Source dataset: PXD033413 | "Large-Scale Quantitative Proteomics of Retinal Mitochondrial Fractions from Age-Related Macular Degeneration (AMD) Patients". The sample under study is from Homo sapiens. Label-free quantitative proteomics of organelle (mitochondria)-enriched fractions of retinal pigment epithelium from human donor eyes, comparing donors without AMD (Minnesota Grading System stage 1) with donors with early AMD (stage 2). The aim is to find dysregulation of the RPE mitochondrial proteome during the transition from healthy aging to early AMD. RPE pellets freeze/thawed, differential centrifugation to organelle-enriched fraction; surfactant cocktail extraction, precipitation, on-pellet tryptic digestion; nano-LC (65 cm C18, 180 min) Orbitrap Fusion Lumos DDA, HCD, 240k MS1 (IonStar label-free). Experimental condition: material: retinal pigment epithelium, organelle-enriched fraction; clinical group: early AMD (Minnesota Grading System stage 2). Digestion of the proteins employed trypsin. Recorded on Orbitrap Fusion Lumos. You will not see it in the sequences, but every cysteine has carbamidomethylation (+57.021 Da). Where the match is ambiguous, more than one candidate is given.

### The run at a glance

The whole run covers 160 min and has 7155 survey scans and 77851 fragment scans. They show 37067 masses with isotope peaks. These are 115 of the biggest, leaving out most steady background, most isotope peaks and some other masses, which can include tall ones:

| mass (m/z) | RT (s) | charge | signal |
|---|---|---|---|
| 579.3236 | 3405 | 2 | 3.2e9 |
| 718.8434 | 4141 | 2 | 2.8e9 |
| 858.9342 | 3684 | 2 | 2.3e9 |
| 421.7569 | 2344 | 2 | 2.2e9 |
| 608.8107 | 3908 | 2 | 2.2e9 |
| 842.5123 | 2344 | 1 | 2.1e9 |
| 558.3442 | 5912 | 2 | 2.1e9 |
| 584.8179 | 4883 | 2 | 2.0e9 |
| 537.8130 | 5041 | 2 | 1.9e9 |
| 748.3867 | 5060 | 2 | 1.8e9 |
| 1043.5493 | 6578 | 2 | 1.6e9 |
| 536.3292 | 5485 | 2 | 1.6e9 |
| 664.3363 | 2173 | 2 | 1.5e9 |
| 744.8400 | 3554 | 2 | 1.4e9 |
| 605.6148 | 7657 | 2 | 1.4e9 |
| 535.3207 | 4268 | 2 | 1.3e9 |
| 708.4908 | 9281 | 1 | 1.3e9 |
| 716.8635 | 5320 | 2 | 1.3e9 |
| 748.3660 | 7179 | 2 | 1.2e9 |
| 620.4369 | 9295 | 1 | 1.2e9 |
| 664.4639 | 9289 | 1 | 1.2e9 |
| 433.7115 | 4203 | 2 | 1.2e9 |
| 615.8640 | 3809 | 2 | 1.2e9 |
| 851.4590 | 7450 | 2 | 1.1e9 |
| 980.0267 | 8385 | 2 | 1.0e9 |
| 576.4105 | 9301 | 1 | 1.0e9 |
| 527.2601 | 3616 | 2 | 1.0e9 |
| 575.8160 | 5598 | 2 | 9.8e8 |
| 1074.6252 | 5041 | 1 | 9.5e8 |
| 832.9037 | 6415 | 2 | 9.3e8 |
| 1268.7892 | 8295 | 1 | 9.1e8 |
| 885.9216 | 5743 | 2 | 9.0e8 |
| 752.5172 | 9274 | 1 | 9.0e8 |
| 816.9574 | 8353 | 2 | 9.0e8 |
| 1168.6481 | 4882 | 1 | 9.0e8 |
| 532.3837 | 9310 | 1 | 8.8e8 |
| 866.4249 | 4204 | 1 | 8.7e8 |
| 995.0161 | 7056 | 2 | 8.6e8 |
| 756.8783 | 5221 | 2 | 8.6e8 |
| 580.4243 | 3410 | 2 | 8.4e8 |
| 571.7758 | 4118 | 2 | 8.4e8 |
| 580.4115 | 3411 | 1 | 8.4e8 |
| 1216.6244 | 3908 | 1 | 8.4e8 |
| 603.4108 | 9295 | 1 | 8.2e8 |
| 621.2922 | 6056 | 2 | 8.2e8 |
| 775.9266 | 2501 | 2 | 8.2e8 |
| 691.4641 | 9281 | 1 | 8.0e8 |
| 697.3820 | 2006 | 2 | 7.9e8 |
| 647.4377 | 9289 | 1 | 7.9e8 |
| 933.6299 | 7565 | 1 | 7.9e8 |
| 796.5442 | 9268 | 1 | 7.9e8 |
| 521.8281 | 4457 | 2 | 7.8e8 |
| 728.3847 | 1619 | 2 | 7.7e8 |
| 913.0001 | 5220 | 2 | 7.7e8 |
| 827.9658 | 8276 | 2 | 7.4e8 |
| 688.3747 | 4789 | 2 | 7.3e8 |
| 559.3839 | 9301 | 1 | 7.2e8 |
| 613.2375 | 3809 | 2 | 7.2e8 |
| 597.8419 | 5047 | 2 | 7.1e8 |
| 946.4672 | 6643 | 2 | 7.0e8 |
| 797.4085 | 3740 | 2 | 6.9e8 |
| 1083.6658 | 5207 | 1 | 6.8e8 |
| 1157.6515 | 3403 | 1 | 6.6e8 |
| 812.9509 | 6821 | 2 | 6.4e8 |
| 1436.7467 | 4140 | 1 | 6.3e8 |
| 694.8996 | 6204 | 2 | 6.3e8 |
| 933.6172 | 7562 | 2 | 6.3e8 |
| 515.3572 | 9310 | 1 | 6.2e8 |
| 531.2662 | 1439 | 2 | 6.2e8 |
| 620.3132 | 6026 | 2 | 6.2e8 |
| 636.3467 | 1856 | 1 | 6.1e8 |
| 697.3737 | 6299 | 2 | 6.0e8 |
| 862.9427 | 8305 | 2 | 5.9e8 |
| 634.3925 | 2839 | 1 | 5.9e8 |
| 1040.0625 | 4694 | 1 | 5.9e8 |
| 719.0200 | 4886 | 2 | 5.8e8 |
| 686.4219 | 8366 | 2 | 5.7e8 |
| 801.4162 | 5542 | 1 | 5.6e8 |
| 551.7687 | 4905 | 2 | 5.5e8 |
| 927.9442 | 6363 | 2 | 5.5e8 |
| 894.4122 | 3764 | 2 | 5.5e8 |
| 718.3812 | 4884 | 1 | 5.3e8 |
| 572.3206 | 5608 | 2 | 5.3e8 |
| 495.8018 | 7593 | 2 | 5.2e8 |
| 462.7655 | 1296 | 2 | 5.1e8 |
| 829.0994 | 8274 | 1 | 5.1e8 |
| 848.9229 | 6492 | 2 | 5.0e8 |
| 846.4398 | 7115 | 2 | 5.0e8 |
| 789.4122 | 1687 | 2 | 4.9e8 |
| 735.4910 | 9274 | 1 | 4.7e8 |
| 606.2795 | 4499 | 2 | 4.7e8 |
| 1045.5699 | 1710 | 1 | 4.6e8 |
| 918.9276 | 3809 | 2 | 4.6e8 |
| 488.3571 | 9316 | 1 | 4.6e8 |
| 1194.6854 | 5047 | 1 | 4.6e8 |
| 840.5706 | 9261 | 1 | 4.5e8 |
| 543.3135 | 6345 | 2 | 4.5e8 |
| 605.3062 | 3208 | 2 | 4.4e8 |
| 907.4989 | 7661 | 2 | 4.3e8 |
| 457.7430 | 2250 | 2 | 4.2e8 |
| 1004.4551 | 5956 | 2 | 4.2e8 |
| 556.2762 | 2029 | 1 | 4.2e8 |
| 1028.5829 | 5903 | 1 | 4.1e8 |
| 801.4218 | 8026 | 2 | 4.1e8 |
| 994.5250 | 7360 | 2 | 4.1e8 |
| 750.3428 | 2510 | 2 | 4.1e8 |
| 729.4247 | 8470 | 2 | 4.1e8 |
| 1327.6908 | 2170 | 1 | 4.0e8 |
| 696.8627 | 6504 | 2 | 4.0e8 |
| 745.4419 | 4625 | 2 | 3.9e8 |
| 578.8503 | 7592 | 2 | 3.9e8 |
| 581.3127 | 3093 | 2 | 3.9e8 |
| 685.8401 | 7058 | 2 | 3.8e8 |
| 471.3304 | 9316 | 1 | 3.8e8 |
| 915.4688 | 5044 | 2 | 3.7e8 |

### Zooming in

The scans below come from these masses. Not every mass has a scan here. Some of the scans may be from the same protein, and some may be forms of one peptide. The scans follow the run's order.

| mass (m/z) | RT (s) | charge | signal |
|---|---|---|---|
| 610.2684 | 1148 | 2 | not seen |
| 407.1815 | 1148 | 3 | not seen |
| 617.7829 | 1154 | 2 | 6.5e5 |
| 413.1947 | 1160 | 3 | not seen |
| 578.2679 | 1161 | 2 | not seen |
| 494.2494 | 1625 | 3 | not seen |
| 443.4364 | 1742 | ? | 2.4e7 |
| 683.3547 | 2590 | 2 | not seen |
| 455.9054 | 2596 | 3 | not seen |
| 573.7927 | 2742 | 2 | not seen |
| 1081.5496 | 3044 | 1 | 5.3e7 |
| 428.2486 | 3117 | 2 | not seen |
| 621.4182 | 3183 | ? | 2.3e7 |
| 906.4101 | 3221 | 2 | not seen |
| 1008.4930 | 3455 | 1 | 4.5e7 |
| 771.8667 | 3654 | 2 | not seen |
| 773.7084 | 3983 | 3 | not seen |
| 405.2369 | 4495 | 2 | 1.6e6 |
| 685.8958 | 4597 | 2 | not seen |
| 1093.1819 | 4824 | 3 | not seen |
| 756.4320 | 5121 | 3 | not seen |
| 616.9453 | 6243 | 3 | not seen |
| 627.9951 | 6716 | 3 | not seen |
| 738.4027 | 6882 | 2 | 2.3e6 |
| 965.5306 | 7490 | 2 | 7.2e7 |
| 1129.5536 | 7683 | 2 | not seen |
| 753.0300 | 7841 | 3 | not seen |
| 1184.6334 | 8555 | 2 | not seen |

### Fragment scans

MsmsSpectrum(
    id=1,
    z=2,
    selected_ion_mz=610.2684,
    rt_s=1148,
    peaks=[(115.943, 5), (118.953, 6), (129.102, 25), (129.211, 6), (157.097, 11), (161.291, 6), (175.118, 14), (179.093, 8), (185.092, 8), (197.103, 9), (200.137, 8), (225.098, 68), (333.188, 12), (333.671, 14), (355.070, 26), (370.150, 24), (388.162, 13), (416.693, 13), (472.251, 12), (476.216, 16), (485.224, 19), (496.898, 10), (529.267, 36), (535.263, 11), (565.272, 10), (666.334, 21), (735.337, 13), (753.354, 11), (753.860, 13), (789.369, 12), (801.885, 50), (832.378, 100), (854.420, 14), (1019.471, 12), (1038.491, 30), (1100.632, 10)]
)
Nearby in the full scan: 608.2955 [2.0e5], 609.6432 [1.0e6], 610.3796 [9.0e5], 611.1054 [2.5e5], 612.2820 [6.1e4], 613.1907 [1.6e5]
Candidates:
#1 YSHPGETDGTR - 90%
Source protein: Protein mono-ADP-ribosyltransferase PARP4 (PARP4, Q9UKK3)
Assigned peaks: 175.118 [y1], 333.188 [y3], 735.337 [y7], 832.378 [y8], 416.693 [y8(2+)], 388.162 [b3], 476.216 [y9-H2O(2+)], 370.150 [b3-H2O]
Apparently also in the isolation window: HSPPQQNPSSTHGPAER (3+, m/z 609.62): 225.098 [b2], 472.251 [y4], 666.334 [y6], 789.369 [b7], 1038.491 [y10]

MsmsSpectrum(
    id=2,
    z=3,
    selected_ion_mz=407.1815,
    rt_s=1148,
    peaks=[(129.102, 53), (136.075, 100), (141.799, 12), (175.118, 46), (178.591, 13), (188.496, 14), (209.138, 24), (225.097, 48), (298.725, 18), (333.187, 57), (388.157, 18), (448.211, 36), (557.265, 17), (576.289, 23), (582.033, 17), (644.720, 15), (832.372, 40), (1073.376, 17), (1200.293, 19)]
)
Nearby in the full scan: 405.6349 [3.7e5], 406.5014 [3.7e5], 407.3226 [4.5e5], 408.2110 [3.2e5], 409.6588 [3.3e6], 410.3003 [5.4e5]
Same neutral mass as scan 1, in a different charge state and at about the same time. The peaks in common include that scan's b3, y1, y3 and y8.
Candidates:
#1 YSHPGETDGTR - 90%
Source protein: Protein mono-ADP-ribosyltransferase PARP4 (PARP4, Q9UKK3)
Assigned peaks: 175.118 [y1], 333.187 [y3], 448.211 [y4], 832.372 [y8], 388.157 [b3], 225.097 [internal-SH], 136.075 [immonium Y]

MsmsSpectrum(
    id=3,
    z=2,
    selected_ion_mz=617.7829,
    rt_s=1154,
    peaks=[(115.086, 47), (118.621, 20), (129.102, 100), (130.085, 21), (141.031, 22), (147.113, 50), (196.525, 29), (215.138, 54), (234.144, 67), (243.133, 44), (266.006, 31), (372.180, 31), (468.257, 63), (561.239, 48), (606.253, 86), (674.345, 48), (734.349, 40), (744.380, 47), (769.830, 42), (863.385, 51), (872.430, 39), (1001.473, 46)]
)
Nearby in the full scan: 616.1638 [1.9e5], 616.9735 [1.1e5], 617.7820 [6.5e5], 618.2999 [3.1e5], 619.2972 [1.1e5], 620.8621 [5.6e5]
Candidates:
#1 IEEEKPDCSK - 99%
Source protein: Cysteine-rich motor neuron 1 protein (CRIM1, Q9NZV1)
Assigned peaks: 147.113 [y1], 234.144 [y2], 606.253 [y5], 734.349 [y6], 863.385 [y7], 561.239 [y9(2+)], 243.133 [b2], 372.180 [b3], 129.102 [y1-H2O], 130.085 [y1-NH3], 215.138 [a2]

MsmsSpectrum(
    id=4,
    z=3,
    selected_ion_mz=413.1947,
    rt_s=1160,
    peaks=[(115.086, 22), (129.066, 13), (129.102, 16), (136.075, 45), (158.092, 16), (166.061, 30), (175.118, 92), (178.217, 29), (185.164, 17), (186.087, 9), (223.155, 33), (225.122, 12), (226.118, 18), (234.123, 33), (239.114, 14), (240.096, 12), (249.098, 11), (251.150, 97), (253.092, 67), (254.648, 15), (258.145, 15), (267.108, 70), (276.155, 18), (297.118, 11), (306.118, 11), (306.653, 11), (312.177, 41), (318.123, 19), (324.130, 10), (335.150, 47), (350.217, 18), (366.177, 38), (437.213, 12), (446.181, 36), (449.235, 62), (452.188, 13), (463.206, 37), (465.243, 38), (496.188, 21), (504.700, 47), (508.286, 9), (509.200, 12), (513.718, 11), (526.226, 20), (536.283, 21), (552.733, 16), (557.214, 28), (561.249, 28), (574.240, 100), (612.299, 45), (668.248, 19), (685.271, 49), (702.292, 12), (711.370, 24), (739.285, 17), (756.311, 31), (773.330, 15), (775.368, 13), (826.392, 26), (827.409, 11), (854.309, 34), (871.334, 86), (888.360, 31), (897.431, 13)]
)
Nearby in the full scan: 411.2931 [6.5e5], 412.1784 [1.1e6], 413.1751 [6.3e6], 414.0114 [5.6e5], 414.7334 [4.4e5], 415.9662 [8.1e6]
Candidates:
#1 VLHDAQQ(-nh3)QCR - 70%
Source protein: 2-hydroxyacyl-CoA lyase 2 (ILVBL, A1L0T0), if the peptide is right
Assigned peaks: 175.118 [y1], 335.150 [y2], 463.206 [y3], 574.240 [y4], 702.292 [y5], 773.330 [y6], 888.360 [y7], 350.217 [b3], 465.243 [b4], 536.283 [b5], 775.368 [b7], 158.092 [y1-NH3], 318.123 [y2-NH3], 446.181 [y3-NH3], 557.214 [y4-NH3], 685.271 [y5-NH3], 756.311 [y6-NH3], 871.334 [y7-NH3], 504.700 [y8-NH3(2+)], 561.249 [y9-NH3(2+)], 185.164 [a2], 508.286 [a5], 223.155 [internal-LH-CO], 240.096 [internal-QQ(-nh3)], 251.150 [internal-LH], 253.092 [internal-HD], 324.130 [internal-HDA], 366.177 [internal-LHD], 437.213 [internal-LHDA], 452.188 [internal-HDAQ]

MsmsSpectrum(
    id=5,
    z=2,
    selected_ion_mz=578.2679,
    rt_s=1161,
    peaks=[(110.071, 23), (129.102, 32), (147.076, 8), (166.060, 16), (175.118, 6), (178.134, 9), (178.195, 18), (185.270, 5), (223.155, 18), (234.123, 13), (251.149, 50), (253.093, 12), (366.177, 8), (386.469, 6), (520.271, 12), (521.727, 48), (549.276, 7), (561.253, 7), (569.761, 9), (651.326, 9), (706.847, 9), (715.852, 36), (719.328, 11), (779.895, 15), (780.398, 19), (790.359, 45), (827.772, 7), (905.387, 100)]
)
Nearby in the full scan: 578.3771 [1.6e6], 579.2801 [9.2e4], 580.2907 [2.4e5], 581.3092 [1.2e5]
Candidates:
#1 LHDAQQQCR - 99%
Source protein: 2-hydroxyacyl-CoA lyase 2 (ILVBL, A1L0T0)
Assigned peaks: 175.118 [y1], 719.328 [y5], 790.359 [y6], 905.387 [y7], 521.727 [y8(2+)], 251.149 [b2], 366.177 [b3], 223.155 [a2], 253.093 [internal-HD], 110.071 [immonium H]

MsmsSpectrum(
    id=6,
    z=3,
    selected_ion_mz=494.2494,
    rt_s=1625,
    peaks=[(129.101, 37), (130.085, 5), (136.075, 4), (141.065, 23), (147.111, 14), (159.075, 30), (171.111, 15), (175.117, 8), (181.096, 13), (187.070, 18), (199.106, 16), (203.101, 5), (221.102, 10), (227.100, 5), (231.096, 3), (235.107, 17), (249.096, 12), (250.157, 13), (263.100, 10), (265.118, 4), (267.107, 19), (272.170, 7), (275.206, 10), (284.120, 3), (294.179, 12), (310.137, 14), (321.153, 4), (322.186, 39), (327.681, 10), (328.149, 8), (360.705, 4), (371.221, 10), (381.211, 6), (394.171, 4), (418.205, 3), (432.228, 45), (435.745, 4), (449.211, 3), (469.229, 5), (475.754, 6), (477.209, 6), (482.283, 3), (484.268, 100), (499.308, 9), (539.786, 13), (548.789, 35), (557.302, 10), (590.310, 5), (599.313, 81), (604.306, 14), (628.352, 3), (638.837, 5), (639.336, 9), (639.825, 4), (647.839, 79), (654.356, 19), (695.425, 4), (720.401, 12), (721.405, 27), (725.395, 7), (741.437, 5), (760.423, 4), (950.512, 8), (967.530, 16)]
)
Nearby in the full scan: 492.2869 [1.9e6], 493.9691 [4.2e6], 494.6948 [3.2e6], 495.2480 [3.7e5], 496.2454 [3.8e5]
Candidates:
#1 GEPTEPEIEARPR - 99%
Source protein: Monocarboxylate transporter 3 (SLC16A8, O95907)
Assigned peaks: 175.117 [y1], 272.170 [y2], 499.308 [y4], 250.157 [y4(2+)], 628.352 [y5], 741.437 [y6], 371.221 [y6(2+)], 435.745 [y7(2+)], 967.530 [y8], 484.268 [y8(2+)], 548.789 [y9(2+)], 599.313 [y10(2+)], 647.839 [y11(2+)], 432.228 [y11(3+)], 187.070 [b2], 284.120 [b3], 482.283 [y4-NH3], 475.754 [y8-NH3(2+)], 539.786 [y9-H2O(2+)], 590.310 [y10-H2O(2+)], 638.837 [y11-H2O(2+)], 159.075 [a2], 171.111 [internal-PT-CO], 181.096 [internal-PT-H2O], 199.106 [internal-PT], 203.101 [internal-TE-CO], 227.100 [internal-EP], 231.096 [internal-TE], 310.137 [internal-EPT-H2O], 328.149 [internal-EPT], 469.229 [internal-EPEI]

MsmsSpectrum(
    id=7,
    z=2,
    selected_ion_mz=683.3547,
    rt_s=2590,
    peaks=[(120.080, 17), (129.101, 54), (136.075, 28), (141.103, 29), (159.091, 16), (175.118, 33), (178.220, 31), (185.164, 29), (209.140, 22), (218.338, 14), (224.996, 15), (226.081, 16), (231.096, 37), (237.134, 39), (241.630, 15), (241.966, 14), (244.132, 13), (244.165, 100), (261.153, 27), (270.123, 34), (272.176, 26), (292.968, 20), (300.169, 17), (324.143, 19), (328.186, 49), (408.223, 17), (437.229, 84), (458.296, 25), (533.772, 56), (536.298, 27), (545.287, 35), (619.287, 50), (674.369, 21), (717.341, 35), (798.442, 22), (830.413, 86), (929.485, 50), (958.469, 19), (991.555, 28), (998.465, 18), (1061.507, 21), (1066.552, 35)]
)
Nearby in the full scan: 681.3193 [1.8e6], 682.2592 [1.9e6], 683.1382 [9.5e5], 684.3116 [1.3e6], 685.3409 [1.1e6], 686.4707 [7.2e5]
Candidates:
#1 IWHVIGDHFNK - 99%
Source protein: Brefeldin A-inhibited guanine nucleotide-exchange protein 2 (ARFGEF2, Q9Y6D5)
Assigned peaks: 261.153 [y2], 408.223 [y3], 545.287 [y4], 717.341 [y6], 830.413 [y7], 929.485 [y8], 1066.552 [y9], 533.772 [y9(2+)], 300.169 [b2], 437.229 [b3], 536.298 [b4], 129.101 [y1-H2O], 244.132 [y2-NH3], 272.176 [a2], 209.140 [internal-HV-CO], 237.134 [internal-HV], 324.143 [internal-WH], 120.080 [immonium F], 159.091 [immonium W]

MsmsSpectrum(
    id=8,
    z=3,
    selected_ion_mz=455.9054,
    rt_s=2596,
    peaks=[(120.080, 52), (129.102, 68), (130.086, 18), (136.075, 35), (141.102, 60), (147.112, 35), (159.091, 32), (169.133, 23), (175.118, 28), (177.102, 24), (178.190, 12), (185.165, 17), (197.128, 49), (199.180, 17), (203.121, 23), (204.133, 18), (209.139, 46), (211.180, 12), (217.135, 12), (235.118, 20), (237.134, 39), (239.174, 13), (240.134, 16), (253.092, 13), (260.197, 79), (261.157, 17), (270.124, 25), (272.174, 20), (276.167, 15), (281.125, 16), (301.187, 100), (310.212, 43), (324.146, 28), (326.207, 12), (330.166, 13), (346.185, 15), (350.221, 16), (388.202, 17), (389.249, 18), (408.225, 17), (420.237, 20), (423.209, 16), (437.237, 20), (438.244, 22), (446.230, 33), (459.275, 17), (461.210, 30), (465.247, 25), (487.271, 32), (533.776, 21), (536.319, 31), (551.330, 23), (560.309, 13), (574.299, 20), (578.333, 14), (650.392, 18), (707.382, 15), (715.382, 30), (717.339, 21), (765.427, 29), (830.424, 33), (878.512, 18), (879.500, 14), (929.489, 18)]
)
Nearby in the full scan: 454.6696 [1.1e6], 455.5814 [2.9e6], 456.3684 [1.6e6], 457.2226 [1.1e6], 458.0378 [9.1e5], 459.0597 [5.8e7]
The same neutral mass as scan 7, at another charge and at about the same time. The peaks in common include that scan's b3, y2, y3, y6, y7, y8 and y9(2+).
Candidates:
#1 IWHVIGDHFNK - 99%
Source protein: Brefeldin A-inhibited guanine nucleotide-exchange protein 2 (ARFGEF2, Q9Y6D5)
Assigned peaks: 147.112 [y1], 261.157 [y2], 408.225 [y3], 717.339 [y6], 830.424 [y7], 929.489 [y8], 465.247 [y8(2+)], 533.776 [y9(2+)], 437.237 [b3], 129.102 [y1-H2O], 130.086 [y1-NH3], 272.174 [a2], 120.080 [immonium F], 159.091 [immonium W]
Apparently also in the isolation window: KQMVIDVLHPGK (3+, m/z 455.59): 204.133 [y2], 301.187 [y3], 388.202 [b3], 487.271 [b4], 551.330 [y5], 715.382 [b6], 765.427 [y7], 878.512 [y8]

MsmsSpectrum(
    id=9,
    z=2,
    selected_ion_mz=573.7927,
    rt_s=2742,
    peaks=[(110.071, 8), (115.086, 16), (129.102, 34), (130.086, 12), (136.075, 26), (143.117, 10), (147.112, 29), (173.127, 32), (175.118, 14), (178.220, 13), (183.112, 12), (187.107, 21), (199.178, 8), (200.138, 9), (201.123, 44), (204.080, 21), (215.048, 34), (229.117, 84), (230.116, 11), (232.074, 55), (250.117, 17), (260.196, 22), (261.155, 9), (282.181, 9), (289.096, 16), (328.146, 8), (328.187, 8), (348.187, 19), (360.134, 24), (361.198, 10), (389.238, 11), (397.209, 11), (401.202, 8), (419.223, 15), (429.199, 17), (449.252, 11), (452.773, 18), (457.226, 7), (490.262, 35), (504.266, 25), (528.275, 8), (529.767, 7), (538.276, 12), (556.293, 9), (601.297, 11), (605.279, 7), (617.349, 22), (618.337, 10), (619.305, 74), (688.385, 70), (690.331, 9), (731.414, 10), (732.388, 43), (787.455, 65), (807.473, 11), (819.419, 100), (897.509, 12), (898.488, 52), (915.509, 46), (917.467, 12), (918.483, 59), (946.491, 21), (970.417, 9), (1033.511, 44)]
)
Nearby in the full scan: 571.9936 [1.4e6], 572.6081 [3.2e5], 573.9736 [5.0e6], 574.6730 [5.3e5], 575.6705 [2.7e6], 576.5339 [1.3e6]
Candidates:
#1 ACQVALDEIK - 99%
Source protein: Brefeldin A-inhibited guanine nucleotide-exchange protein 2 (ARFGEF2, Q9Y6D5)
Assigned peaks: 147.112 [y1], 260.196 [y2], 389.238 [y3], 504.266 [y4], 617.349 [y5], 688.385 [y6], 787.455 [y7], 915.509 [y8], 538.276 [y9(2+)], 232.074 [b2], 360.134 [b3], 129.102 [y1-H2O], 130.086 [y1-NH3], 897.509 [y8-H2O], 898.488 [y8-NH3], 449.252 [y8-H2O(2+)], 529.767 [y9-NH3(2+)], 204.080 [a2], 429.199 [internal-ALDE]

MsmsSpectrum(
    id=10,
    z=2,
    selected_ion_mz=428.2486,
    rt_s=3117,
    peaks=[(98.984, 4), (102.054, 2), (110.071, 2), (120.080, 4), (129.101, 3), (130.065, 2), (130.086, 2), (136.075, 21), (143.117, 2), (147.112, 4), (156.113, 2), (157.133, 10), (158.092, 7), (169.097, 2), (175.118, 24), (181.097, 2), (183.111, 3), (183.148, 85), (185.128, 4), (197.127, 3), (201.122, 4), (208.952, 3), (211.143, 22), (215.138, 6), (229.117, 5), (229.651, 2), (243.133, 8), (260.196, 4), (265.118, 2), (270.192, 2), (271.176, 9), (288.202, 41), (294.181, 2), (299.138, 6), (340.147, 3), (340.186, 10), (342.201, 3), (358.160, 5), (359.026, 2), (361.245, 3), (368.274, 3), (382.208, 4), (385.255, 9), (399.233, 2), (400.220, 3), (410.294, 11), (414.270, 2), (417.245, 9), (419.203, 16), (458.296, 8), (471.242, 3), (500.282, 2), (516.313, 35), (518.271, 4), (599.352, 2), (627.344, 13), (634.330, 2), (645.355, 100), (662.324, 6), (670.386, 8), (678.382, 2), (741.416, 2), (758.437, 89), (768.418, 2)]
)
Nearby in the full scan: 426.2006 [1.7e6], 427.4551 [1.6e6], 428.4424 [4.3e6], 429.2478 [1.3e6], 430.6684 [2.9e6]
Candidates:
#1 PLEVELR - 98%
Source protein: Transmembrane emp24 domain-containing protein 10 (TMED10, P49755) (or a close relative)
Assigned peaks: 175.118 [y1], 288.202 [y2], 417.245 [y3], 516.313 [y4], 645.355 [y5], 758.437 [y6], 211.143 [b2], 340.186 [b3], 158.092 [y1-NH3], 270.192 [y2-H2O], 271.176 [y2-NH3], 399.233 [y3-H2O], 400.220 [y3-NH3], 627.344 [y5-H2O], 741.416 [y6-NH3], 183.148 [a2], 201.122 [internal-EV-CO], 215.138 [internal-LE-CO], 229.117 [internal-EV], 243.133 [internal-LE], 340.147 [internal-EVE-H2O], 342.201 [internal-LEV], 358.160 [internal-EVE], 471.242 [internal-LEVE], 102.054 [immonium E]

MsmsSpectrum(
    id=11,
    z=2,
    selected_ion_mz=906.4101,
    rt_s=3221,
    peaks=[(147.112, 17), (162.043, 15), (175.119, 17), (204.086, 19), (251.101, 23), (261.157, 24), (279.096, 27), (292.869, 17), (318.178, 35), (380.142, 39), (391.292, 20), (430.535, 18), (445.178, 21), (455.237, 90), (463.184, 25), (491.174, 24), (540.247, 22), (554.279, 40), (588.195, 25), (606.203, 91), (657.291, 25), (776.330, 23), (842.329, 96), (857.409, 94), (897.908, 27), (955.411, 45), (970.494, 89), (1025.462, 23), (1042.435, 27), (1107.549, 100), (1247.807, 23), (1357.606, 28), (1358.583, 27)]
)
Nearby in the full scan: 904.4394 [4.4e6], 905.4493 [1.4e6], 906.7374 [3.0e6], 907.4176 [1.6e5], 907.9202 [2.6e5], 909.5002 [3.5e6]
Candidates:
#1 (pyro)-QDTYDVHLSLSDHGNK - 99%
Source protein: Cadherin-3 (CDH3, P22223)
Assigned peaks: 147.112 [y1], 261.157 [y2], 318.178 [y3], 455.237 [y4], 657.291 [y6], 857.409 [y8], 970.494 [y9], 1107.549 [y10], 554.279 [y10(2+)], 491.174 [b4], 606.203 [b5], 842.329 [b7], 955.411 [b8], 1042.435 [b9], 1357.606 [b12], 776.330 [b14(2+)], 588.195 [b5-H2O], 463.184 [a4], 897.908 [precursor-NH3(2+)], 251.101 [internal-YD-CO], 279.096 [internal-YD], 380.142 [internal-DTY]

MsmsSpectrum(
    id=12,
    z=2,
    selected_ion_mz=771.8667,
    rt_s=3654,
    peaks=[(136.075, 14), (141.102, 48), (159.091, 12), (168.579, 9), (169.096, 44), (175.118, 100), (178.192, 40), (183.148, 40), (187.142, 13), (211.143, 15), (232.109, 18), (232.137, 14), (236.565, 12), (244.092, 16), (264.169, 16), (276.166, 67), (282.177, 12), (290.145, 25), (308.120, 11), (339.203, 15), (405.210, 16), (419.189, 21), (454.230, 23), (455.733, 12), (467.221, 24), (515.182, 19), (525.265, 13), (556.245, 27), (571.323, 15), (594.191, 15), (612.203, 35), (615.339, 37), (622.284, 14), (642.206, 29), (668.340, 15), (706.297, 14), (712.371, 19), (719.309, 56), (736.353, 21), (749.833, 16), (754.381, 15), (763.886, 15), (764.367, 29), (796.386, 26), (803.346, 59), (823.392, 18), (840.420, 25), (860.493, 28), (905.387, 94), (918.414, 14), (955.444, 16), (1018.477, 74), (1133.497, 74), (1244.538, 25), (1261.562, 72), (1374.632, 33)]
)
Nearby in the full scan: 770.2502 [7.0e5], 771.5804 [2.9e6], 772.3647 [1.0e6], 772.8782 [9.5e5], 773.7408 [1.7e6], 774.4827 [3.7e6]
Candidates:
#1 APIQDIWYHEDR - 99%
Source protein: Small ribosomal subunit protein mS23 (MRPS23, Q9Y3D9)
Assigned peaks: 175.118 [y1], 290.145 [y2], 419.189 [y3], 556.245 [y4], 719.309 [y5], 905.387 [y6], 1018.477 [y7], 1133.497 [y8], 1261.562 [y9], 1374.632 [y10], 736.353 [y11(2+)], 169.096 [b2], 282.177 [b3], 525.265 [b5], 1244.538 [y9-NH3], 264.169 [b3-H2O], 141.102 [a2], 183.148 [internal-PI-CO], 211.143 [internal-PI], 244.092 [internal-QD], 339.203 [internal-PIQ], 454.230 [internal-PIQD], 136.075 [immonium Y], 159.091 [immonium W]

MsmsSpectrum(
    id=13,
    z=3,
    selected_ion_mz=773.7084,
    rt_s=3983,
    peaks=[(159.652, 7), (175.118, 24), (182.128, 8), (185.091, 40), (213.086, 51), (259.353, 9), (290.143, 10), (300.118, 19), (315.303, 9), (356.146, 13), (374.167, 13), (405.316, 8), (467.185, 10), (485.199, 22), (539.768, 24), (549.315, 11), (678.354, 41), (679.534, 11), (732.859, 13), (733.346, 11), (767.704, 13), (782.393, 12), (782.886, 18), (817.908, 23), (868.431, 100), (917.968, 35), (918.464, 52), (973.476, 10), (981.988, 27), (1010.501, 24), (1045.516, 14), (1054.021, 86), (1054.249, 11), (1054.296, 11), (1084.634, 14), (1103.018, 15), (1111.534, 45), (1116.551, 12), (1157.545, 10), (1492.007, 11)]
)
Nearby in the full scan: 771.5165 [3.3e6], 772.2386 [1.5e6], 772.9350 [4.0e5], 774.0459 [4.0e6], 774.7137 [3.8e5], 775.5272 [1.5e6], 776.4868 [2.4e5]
Candidates:
#1 PDSGQVTAVGTLDREDEQFVR - 99%
Source protein: Cadherin-3 (CDH3, P22223)
Assigned peaks: 175.118 [y1], 549.315 [y4], 678.354 [y5], 539.768 [y8(2+)], 732.859 [y12(2+)], 782.393 [y13(2+)], 817.908 [y14(2+)], 868.431 [y15(2+)], 917.968 [y16(2+)], 981.988 [y17(2+)], 1010.501 [y18(2+)], 1054.021 [y19(2+)], 1111.534 [y20(2+)], 213.086 [b2], 300.118 [b3], 485.199 [b5], 973.476 [y17-NH3(2+)], 1045.516 [y19-NH3(2+)], 1103.018 [y20-NH3(2+)], 467.185 [b5-H2O], 185.091 [a2], 767.704 [precursor-H2O(3+)], 918.464 [y16(2+) iso1]

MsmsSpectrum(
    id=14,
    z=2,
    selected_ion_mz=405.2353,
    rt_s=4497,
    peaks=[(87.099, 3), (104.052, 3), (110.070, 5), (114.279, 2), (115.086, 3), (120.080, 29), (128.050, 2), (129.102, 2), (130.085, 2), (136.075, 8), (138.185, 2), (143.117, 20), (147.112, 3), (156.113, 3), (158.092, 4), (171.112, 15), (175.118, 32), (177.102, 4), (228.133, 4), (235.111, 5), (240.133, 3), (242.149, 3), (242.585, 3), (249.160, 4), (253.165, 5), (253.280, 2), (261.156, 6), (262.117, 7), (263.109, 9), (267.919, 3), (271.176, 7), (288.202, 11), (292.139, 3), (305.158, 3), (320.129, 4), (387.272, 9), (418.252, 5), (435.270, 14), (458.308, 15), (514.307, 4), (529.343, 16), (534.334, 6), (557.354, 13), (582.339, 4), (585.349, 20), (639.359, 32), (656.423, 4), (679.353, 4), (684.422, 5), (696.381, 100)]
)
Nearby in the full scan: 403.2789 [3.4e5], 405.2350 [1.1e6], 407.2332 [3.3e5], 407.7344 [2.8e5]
Candidates:
#1 LGGFFIR - 99%
Source protein: Glycerol-3-phosphate acyltransferase 1, mitochondrial (GPAM, Q9HCL2)
Assigned peaks: 175.118 [y1], 288.202 [y2], 435.270 [y3], 582.339 [y4], 639.359 [y5], 696.381 [y6], 171.112 [b2], 228.133 [b3], 158.092 [y1-NH3], 271.176 [y2-NH3], 679.353 [y6-NH3], 143.117 [a2], 261.156 [internal-FI], 262.117 [internal-GGF], 120.080 [immonium F]

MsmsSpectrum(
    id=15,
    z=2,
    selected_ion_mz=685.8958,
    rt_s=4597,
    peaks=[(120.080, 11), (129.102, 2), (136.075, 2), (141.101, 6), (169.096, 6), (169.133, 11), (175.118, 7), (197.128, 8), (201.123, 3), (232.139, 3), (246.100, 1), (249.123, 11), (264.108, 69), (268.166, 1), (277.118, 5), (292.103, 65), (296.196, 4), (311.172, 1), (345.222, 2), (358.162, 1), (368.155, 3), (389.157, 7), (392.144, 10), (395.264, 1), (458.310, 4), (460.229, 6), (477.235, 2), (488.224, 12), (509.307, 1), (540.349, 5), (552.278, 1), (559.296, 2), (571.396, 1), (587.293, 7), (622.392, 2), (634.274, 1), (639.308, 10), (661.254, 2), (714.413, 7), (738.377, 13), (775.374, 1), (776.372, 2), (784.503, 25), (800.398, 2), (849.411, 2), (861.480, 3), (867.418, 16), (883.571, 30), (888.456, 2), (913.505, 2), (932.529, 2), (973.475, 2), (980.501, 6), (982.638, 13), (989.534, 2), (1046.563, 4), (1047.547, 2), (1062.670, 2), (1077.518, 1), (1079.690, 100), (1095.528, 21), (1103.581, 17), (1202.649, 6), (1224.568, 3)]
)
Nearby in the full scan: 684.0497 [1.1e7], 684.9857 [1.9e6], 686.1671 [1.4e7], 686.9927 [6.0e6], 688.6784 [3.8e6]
Candidates:
#1 D(-h2o)GHPVVVNILIGR - 85%
Source protein: 2-hydroxyacyl-CoA lyase 2 (ILVBL, A1L0T0)
Assigned peaks: 175.118 [y1], 232.139 [y2], 345.222 [y3], 458.310 [y4], 571.396 [y5], 784.503 [y7], 883.571 [y8], 982.638 [y9], 1079.690 [y10], 540.349 [y10(2+)], 292.103 [b3], 389.157 [b4], 488.224 [b5], 587.293 [b6], 800.398 [b8], 1062.670 [y10-NH3], 264.108 [a3], 460.229 [a5], 559.296 [a6], 169.133 [internal-PV-CO], 197.128 [internal-PV], 296.196 [internal-PVV], 395.264 [internal-PVVV], 509.307 [internal-PVVVN], 622.392 [internal-PVVVNI]

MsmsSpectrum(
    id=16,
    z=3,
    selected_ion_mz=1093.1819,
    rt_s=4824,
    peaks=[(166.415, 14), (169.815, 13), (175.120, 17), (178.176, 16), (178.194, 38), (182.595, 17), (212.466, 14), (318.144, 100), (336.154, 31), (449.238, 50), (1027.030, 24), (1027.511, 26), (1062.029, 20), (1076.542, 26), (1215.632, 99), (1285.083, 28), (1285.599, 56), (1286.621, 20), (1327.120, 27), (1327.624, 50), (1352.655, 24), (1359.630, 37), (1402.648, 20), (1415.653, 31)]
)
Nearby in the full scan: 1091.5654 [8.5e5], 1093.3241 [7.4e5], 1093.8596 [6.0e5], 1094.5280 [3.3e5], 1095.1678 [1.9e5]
Candidates:
#1 ATYLIM(ox)GGDDGDHFTITTHPESNQGILTTR - 60%
Source protein: Cadherin-3 (CDH3, P22223), if the peptide is right
Assigned peaks: 175.120 [y1], 1215.632 [y11], 1027.030 [y18(2+)], 1285.083 [y24(2+)], 336.154 [b3], 449.238 [b4], 318.144 [b3-H2O]

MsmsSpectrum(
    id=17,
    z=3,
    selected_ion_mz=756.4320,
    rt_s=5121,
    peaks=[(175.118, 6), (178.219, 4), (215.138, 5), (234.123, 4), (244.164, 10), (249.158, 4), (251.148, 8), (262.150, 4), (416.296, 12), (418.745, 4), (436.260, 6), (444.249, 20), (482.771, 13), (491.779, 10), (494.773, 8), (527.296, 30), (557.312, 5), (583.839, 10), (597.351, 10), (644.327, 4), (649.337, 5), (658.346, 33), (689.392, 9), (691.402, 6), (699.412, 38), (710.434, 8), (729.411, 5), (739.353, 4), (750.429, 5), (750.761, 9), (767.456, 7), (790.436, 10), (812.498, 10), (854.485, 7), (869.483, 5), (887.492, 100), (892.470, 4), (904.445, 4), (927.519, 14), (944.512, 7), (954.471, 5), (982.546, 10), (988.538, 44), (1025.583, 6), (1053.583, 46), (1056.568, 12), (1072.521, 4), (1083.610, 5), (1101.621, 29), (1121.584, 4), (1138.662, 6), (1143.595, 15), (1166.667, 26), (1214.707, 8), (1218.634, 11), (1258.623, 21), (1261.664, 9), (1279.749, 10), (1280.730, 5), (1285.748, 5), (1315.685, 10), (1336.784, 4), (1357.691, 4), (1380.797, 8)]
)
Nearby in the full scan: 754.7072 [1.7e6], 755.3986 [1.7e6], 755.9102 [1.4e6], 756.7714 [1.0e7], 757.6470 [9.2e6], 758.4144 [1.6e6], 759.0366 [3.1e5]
Candidates:
#1 RPLMVLGSQALLTPTSADKLR - 99%
Source protein: 2-hydroxyacyl-CoA lyase 2 (ILVBL, A1L0T0)
Assigned peaks: 175.118 [y1], 416.296 [y3], 689.392 [y6], 790.436 [y7], 887.492 [y8], 444.249 [y8(2+)], 988.538 [y9], 494.773 [y9(2+)], 1101.621 [y10], 1214.707 [y11], 1285.748 [y12], 597.351 [b5], 710.434 [b6], 767.456 [b7], 854.485 [b8], 982.546 [b9], 491.779 [b9(2+)], 1053.583 [b10], 527.296 [b10(2+)], 1166.667 [b11], 583.839 [b11(2+)], 1279.749 [b12], 1380.797 [b13], 869.483 [y8-H2O], 1083.610 [y10-H2O], 418.745 [b8-H2O(2+)], 482.771 [b9-H2O(2+)], 1025.583 [a10], 750.429 [precursor-H2O(3+)], 750.761 [precursor-NH3(3+)], 215.138 [internal-LT]
Apparently also in the isolation window: LYTEGYQVPPGATYTAIEAPK (3+, m/z 757.05): 244.164 [y2], 729.411 [y7], 892.470 [y8], 1121.584 [y11], 1218.634 [y12], 1315.685 [y13]

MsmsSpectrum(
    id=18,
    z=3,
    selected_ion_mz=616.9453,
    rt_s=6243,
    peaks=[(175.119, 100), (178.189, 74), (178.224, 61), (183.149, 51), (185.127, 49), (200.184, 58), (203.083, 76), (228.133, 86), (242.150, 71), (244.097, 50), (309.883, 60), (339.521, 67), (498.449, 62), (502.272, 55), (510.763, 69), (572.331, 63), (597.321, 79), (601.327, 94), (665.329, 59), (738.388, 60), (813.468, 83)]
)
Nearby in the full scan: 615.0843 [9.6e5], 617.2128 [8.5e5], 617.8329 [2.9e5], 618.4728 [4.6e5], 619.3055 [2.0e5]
Candidates: no reliable match

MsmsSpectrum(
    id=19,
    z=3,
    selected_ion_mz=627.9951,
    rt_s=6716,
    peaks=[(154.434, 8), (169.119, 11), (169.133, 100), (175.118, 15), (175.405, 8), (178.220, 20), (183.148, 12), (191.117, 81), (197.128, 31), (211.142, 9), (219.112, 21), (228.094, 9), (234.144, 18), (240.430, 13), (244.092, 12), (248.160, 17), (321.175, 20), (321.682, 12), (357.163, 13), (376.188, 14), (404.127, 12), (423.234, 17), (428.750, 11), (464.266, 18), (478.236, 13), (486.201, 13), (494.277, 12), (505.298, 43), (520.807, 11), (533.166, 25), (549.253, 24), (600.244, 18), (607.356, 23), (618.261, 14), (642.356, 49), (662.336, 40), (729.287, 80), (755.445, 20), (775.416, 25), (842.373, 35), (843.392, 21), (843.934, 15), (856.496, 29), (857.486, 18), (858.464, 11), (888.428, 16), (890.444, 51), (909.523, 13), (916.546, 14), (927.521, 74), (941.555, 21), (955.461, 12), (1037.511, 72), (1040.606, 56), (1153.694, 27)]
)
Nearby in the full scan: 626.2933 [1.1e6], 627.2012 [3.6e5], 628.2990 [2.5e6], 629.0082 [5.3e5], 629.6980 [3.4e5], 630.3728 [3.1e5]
Candidates:
#1 PVCENEILATLHAISSK - 99%
Source protein: Glycine dehydrogenase (decarboxylating), mitochondrial (GLDC, P23378)
Assigned peaks: 234.144 [y2], 321.175 [y3], 505.298 [y5], 642.356 [y6], 321.682 [y6(2+)], 755.445 [y7], 856.496 [y8], 428.750 [y8(2+)], 927.521 [y9], 464.266 [y9(2+)], 1040.606 [y10], 520.807 [y10(2+)], 1153.694 [y11], 197.128 [b2], 357.163 [b3], 486.201 [b4], 600.244 [b5], 729.287 [b6], 842.373 [b7], 955.461 [b8], 909.523 [y9-H2O], 169.133 [a2], 244.092 [internal-EN], 423.234 [internal-ATLH], 533.166 [internal-CENE]

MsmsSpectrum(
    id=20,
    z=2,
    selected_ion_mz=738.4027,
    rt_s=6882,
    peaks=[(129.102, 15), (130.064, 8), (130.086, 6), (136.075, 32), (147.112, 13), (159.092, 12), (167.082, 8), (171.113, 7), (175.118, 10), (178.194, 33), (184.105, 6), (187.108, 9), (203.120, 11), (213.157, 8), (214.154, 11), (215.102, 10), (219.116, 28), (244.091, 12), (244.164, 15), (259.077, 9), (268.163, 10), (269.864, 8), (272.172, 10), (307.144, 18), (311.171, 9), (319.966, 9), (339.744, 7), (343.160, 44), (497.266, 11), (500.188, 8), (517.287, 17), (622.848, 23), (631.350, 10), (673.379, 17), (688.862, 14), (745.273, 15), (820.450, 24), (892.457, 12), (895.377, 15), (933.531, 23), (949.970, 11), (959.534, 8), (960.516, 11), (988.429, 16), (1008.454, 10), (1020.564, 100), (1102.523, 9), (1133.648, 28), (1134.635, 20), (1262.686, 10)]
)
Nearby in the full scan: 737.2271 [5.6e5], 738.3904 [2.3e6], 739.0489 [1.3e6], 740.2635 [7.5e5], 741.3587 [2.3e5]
Candidates:
#1 VDQLSLFRPLCK - 99%
Source protein: 2-hydroxyacyl-CoA lyase 2 (ILVBL, A1L0T0)
Assigned peaks: 147.112 [y1], 307.144 [y2], 517.287 [y4], 673.379 [y5], 820.450 [y6], 933.531 [y7], 1020.564 [y8], 1133.648 [y9], 631.350 [y10(2+)], 688.862 [y11(2+)], 215.102 [b2], 343.160 [b3], 959.534 [b8], 129.102 [y1-H2O], 130.086 [y1-NH3], 622.848 [y10-NH3(2+)], 187.108 [a2], 244.091 [internal-DQ]

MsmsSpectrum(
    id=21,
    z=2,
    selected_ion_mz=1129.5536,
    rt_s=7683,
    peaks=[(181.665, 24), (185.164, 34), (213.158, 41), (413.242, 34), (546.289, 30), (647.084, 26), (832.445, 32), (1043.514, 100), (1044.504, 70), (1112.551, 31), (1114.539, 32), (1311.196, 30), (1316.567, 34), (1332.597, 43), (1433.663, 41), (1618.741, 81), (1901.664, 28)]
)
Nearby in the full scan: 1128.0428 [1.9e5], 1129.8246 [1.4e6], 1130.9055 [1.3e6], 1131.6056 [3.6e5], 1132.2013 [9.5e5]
Candidates:
#1 LVEGLQGQTW(diox)APDWVEELR - 40%
Source protein: 2-hydroxyacyl-CoA lyase 2 (ILVBL, A1L0T0), if the peptide is right
Assigned peaks: 546.289 [y4], 1043.514 [y8], 1114.539 [y9], 1332.597 [y10], 1433.663 [y11], 1618.741 [y13], 213.158 [b2], 185.164 [a2]

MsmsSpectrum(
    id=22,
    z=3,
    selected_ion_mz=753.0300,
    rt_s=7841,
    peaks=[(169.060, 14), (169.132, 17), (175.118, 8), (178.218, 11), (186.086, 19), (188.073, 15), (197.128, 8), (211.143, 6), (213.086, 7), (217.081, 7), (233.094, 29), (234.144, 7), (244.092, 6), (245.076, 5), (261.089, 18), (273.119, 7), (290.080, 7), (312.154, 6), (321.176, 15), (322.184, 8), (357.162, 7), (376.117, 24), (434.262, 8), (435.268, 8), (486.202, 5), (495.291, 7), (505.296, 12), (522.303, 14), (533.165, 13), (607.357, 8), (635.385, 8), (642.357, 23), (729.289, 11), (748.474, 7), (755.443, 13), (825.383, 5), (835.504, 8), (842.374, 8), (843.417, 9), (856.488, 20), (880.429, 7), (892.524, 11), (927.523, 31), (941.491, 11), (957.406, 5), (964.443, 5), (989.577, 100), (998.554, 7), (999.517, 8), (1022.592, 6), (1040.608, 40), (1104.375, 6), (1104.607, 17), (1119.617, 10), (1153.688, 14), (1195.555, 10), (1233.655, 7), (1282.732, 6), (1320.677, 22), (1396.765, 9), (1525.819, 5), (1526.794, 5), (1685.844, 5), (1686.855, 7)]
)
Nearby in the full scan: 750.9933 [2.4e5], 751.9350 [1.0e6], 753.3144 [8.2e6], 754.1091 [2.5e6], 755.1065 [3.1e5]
Against scan 19, this peptide measures about 375.10 Da heavier. The peaks in common include that scan's y3, y5, y6, y7, y8, y9, y10 and y11.
Candidates:
#1 MEDPVCENEILATLHAISSK - 99%
Source protein: Glycine dehydrogenase (decarboxylating), mitochondrial (GLDC, P23378)
Assigned peaks: 234.144 [y2], 321.176 [y3], 434.262 [y4], 505.296 [y5], 642.357 [y6], 755.443 [y7], 856.488 [y8], 927.523 [y9], 1040.608 [y10], 1153.688 [y11], 1282.732 [y12], 1396.765 [y13], 1525.819 [y14], 1685.844 [y15], 843.417 [y15(2+)], 941.491 [y17(2+)], 261.089 [b2], 376.117 [b3], 1022.592 [y10-H2O], 233.094 [a2], 312.154 [internal-DPV], 322.184 [internal-LHA], 435.268 [internal-LHAI], 486.202 [internal-PVCE], 533.165 [internal-CENE], 729.289 [internal-PVCENE], 1686.855 [y15 iso1]

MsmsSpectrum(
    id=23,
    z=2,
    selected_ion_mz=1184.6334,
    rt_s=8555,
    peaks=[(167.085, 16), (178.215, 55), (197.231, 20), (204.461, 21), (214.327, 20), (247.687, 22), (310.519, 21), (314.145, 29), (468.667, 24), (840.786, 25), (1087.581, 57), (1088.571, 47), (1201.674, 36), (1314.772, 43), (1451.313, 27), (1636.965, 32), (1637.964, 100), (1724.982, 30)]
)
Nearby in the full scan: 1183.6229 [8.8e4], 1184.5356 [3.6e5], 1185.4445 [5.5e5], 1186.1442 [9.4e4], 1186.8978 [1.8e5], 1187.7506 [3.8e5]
Candidates:
#1 NAQMAQSPILLLGGAASTLLQN(deam)R - 45%
#2 NAQMAQSPILLLGGAASTLLQ(deam)NR - 15%
Localization is not certain.
Source protein: 2-hydroxyacyl-CoA lyase 2 (ILVBL, A1L0T0), if the peptide is right
Assigned peaks for the leading candidate: 1088.571 [y11], 1201.674 [y12], 1637.964 [y16], 1724.982 [y17], 314.145 [b3]

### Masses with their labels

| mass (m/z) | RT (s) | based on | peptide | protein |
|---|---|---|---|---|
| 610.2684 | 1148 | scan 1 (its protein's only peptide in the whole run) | YSHPGETDGTR | PARP4 (rests on one peptide) |
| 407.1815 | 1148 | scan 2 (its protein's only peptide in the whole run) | YSHPGETDGTR | PARP4 (rests on one peptide) |
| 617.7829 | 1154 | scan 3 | IEEEKPDCSK | CRIM1 |
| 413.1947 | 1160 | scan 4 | VLHDAQQ(-nh3)QCR (uncertain) | ILVBL, if the peptide is right |
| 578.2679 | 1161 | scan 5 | LHDAQQQCR | ILVBL |
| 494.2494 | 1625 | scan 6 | GEPTEPEIEARPR | SLC16A8 |
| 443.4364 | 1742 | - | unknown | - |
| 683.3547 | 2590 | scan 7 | IWHVIGDHFNK | ARFGEF2 |
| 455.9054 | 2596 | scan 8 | IWHVIGDHFNK | ARFGEF2 |
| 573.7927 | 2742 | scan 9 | ACQVALDEIK | ARFGEF2 |
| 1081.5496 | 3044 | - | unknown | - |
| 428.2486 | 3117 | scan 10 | PLEVELR | TMED10 (or a close relative) |
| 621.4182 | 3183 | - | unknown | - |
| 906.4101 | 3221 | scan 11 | (pyro)-QDTYDVHLSLSDHGNK | CDH3 |
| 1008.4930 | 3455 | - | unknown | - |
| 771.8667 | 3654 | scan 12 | APIQDIWYHEDR | MRPS23 |
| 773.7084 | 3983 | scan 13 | PDSGQVTAVGTLDREDEQFVR | CDH3 |
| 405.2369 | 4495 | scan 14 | LGGFFIR | GPAM |
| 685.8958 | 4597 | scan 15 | D(-h2o)GHPVVVNILIGR | ILVBL |
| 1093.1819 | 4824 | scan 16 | ATYLIM(ox)GGDDGDHFTITTHPESNQGILTTR (uncertain) | CDH3, if the peptide is right |
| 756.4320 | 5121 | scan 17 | RPLMVLGSQALLTPTSADKLR | ILVBL |
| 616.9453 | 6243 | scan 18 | unknown | - |
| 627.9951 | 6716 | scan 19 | PVCENEILATLHAISSK | GLDC |
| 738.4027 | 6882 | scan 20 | VDQLSLFRPLCK | ILVBL |
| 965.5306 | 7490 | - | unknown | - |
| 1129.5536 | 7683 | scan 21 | LVEGLQGQTW(diox)APDWVEELR (only a guess) | ILVBL, if the peptide is right |
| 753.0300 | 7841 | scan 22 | MEDPVCENEILATLHAISSK | GLDC |
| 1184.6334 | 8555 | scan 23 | NAQMAQSPILLLGGAASTLLQN(deam)R (only a guess) | ILVBL, if the peptide is right |

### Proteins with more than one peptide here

- Scans 5, 15, 17 and 20: 4 peptides of 2-hydroxyacyl-CoA lyase 2 (ILVBL, A1L0T0). These scans cover residues 163-174, 285-305 and 601-622 of its 632 residues. Scans 4, 21 and 23 may belong here too.
- Scans 7, 8 and 9: 2 peptides of Brefeldin A-inhibited guanine nucleotide-exchange protein 2 (ARFGEF2, Q9Y6D5). These scans cover residues 35-44 and 1134-1144 of its 1785 residues.
- Scans 11 and 13: 2 peptides of Cadherin-3 (CDH3, P22223). These scans cover residues 490-510 and 612-627 of its 829 residues. Scan 16 may belong here too.
- Scans 19 and 22: 2 peptides of Glycine dehydrogenase (decarboxylating), mitochondrial (GLDC, P23378). These scans cover residues 107-126 of its 1020 residues.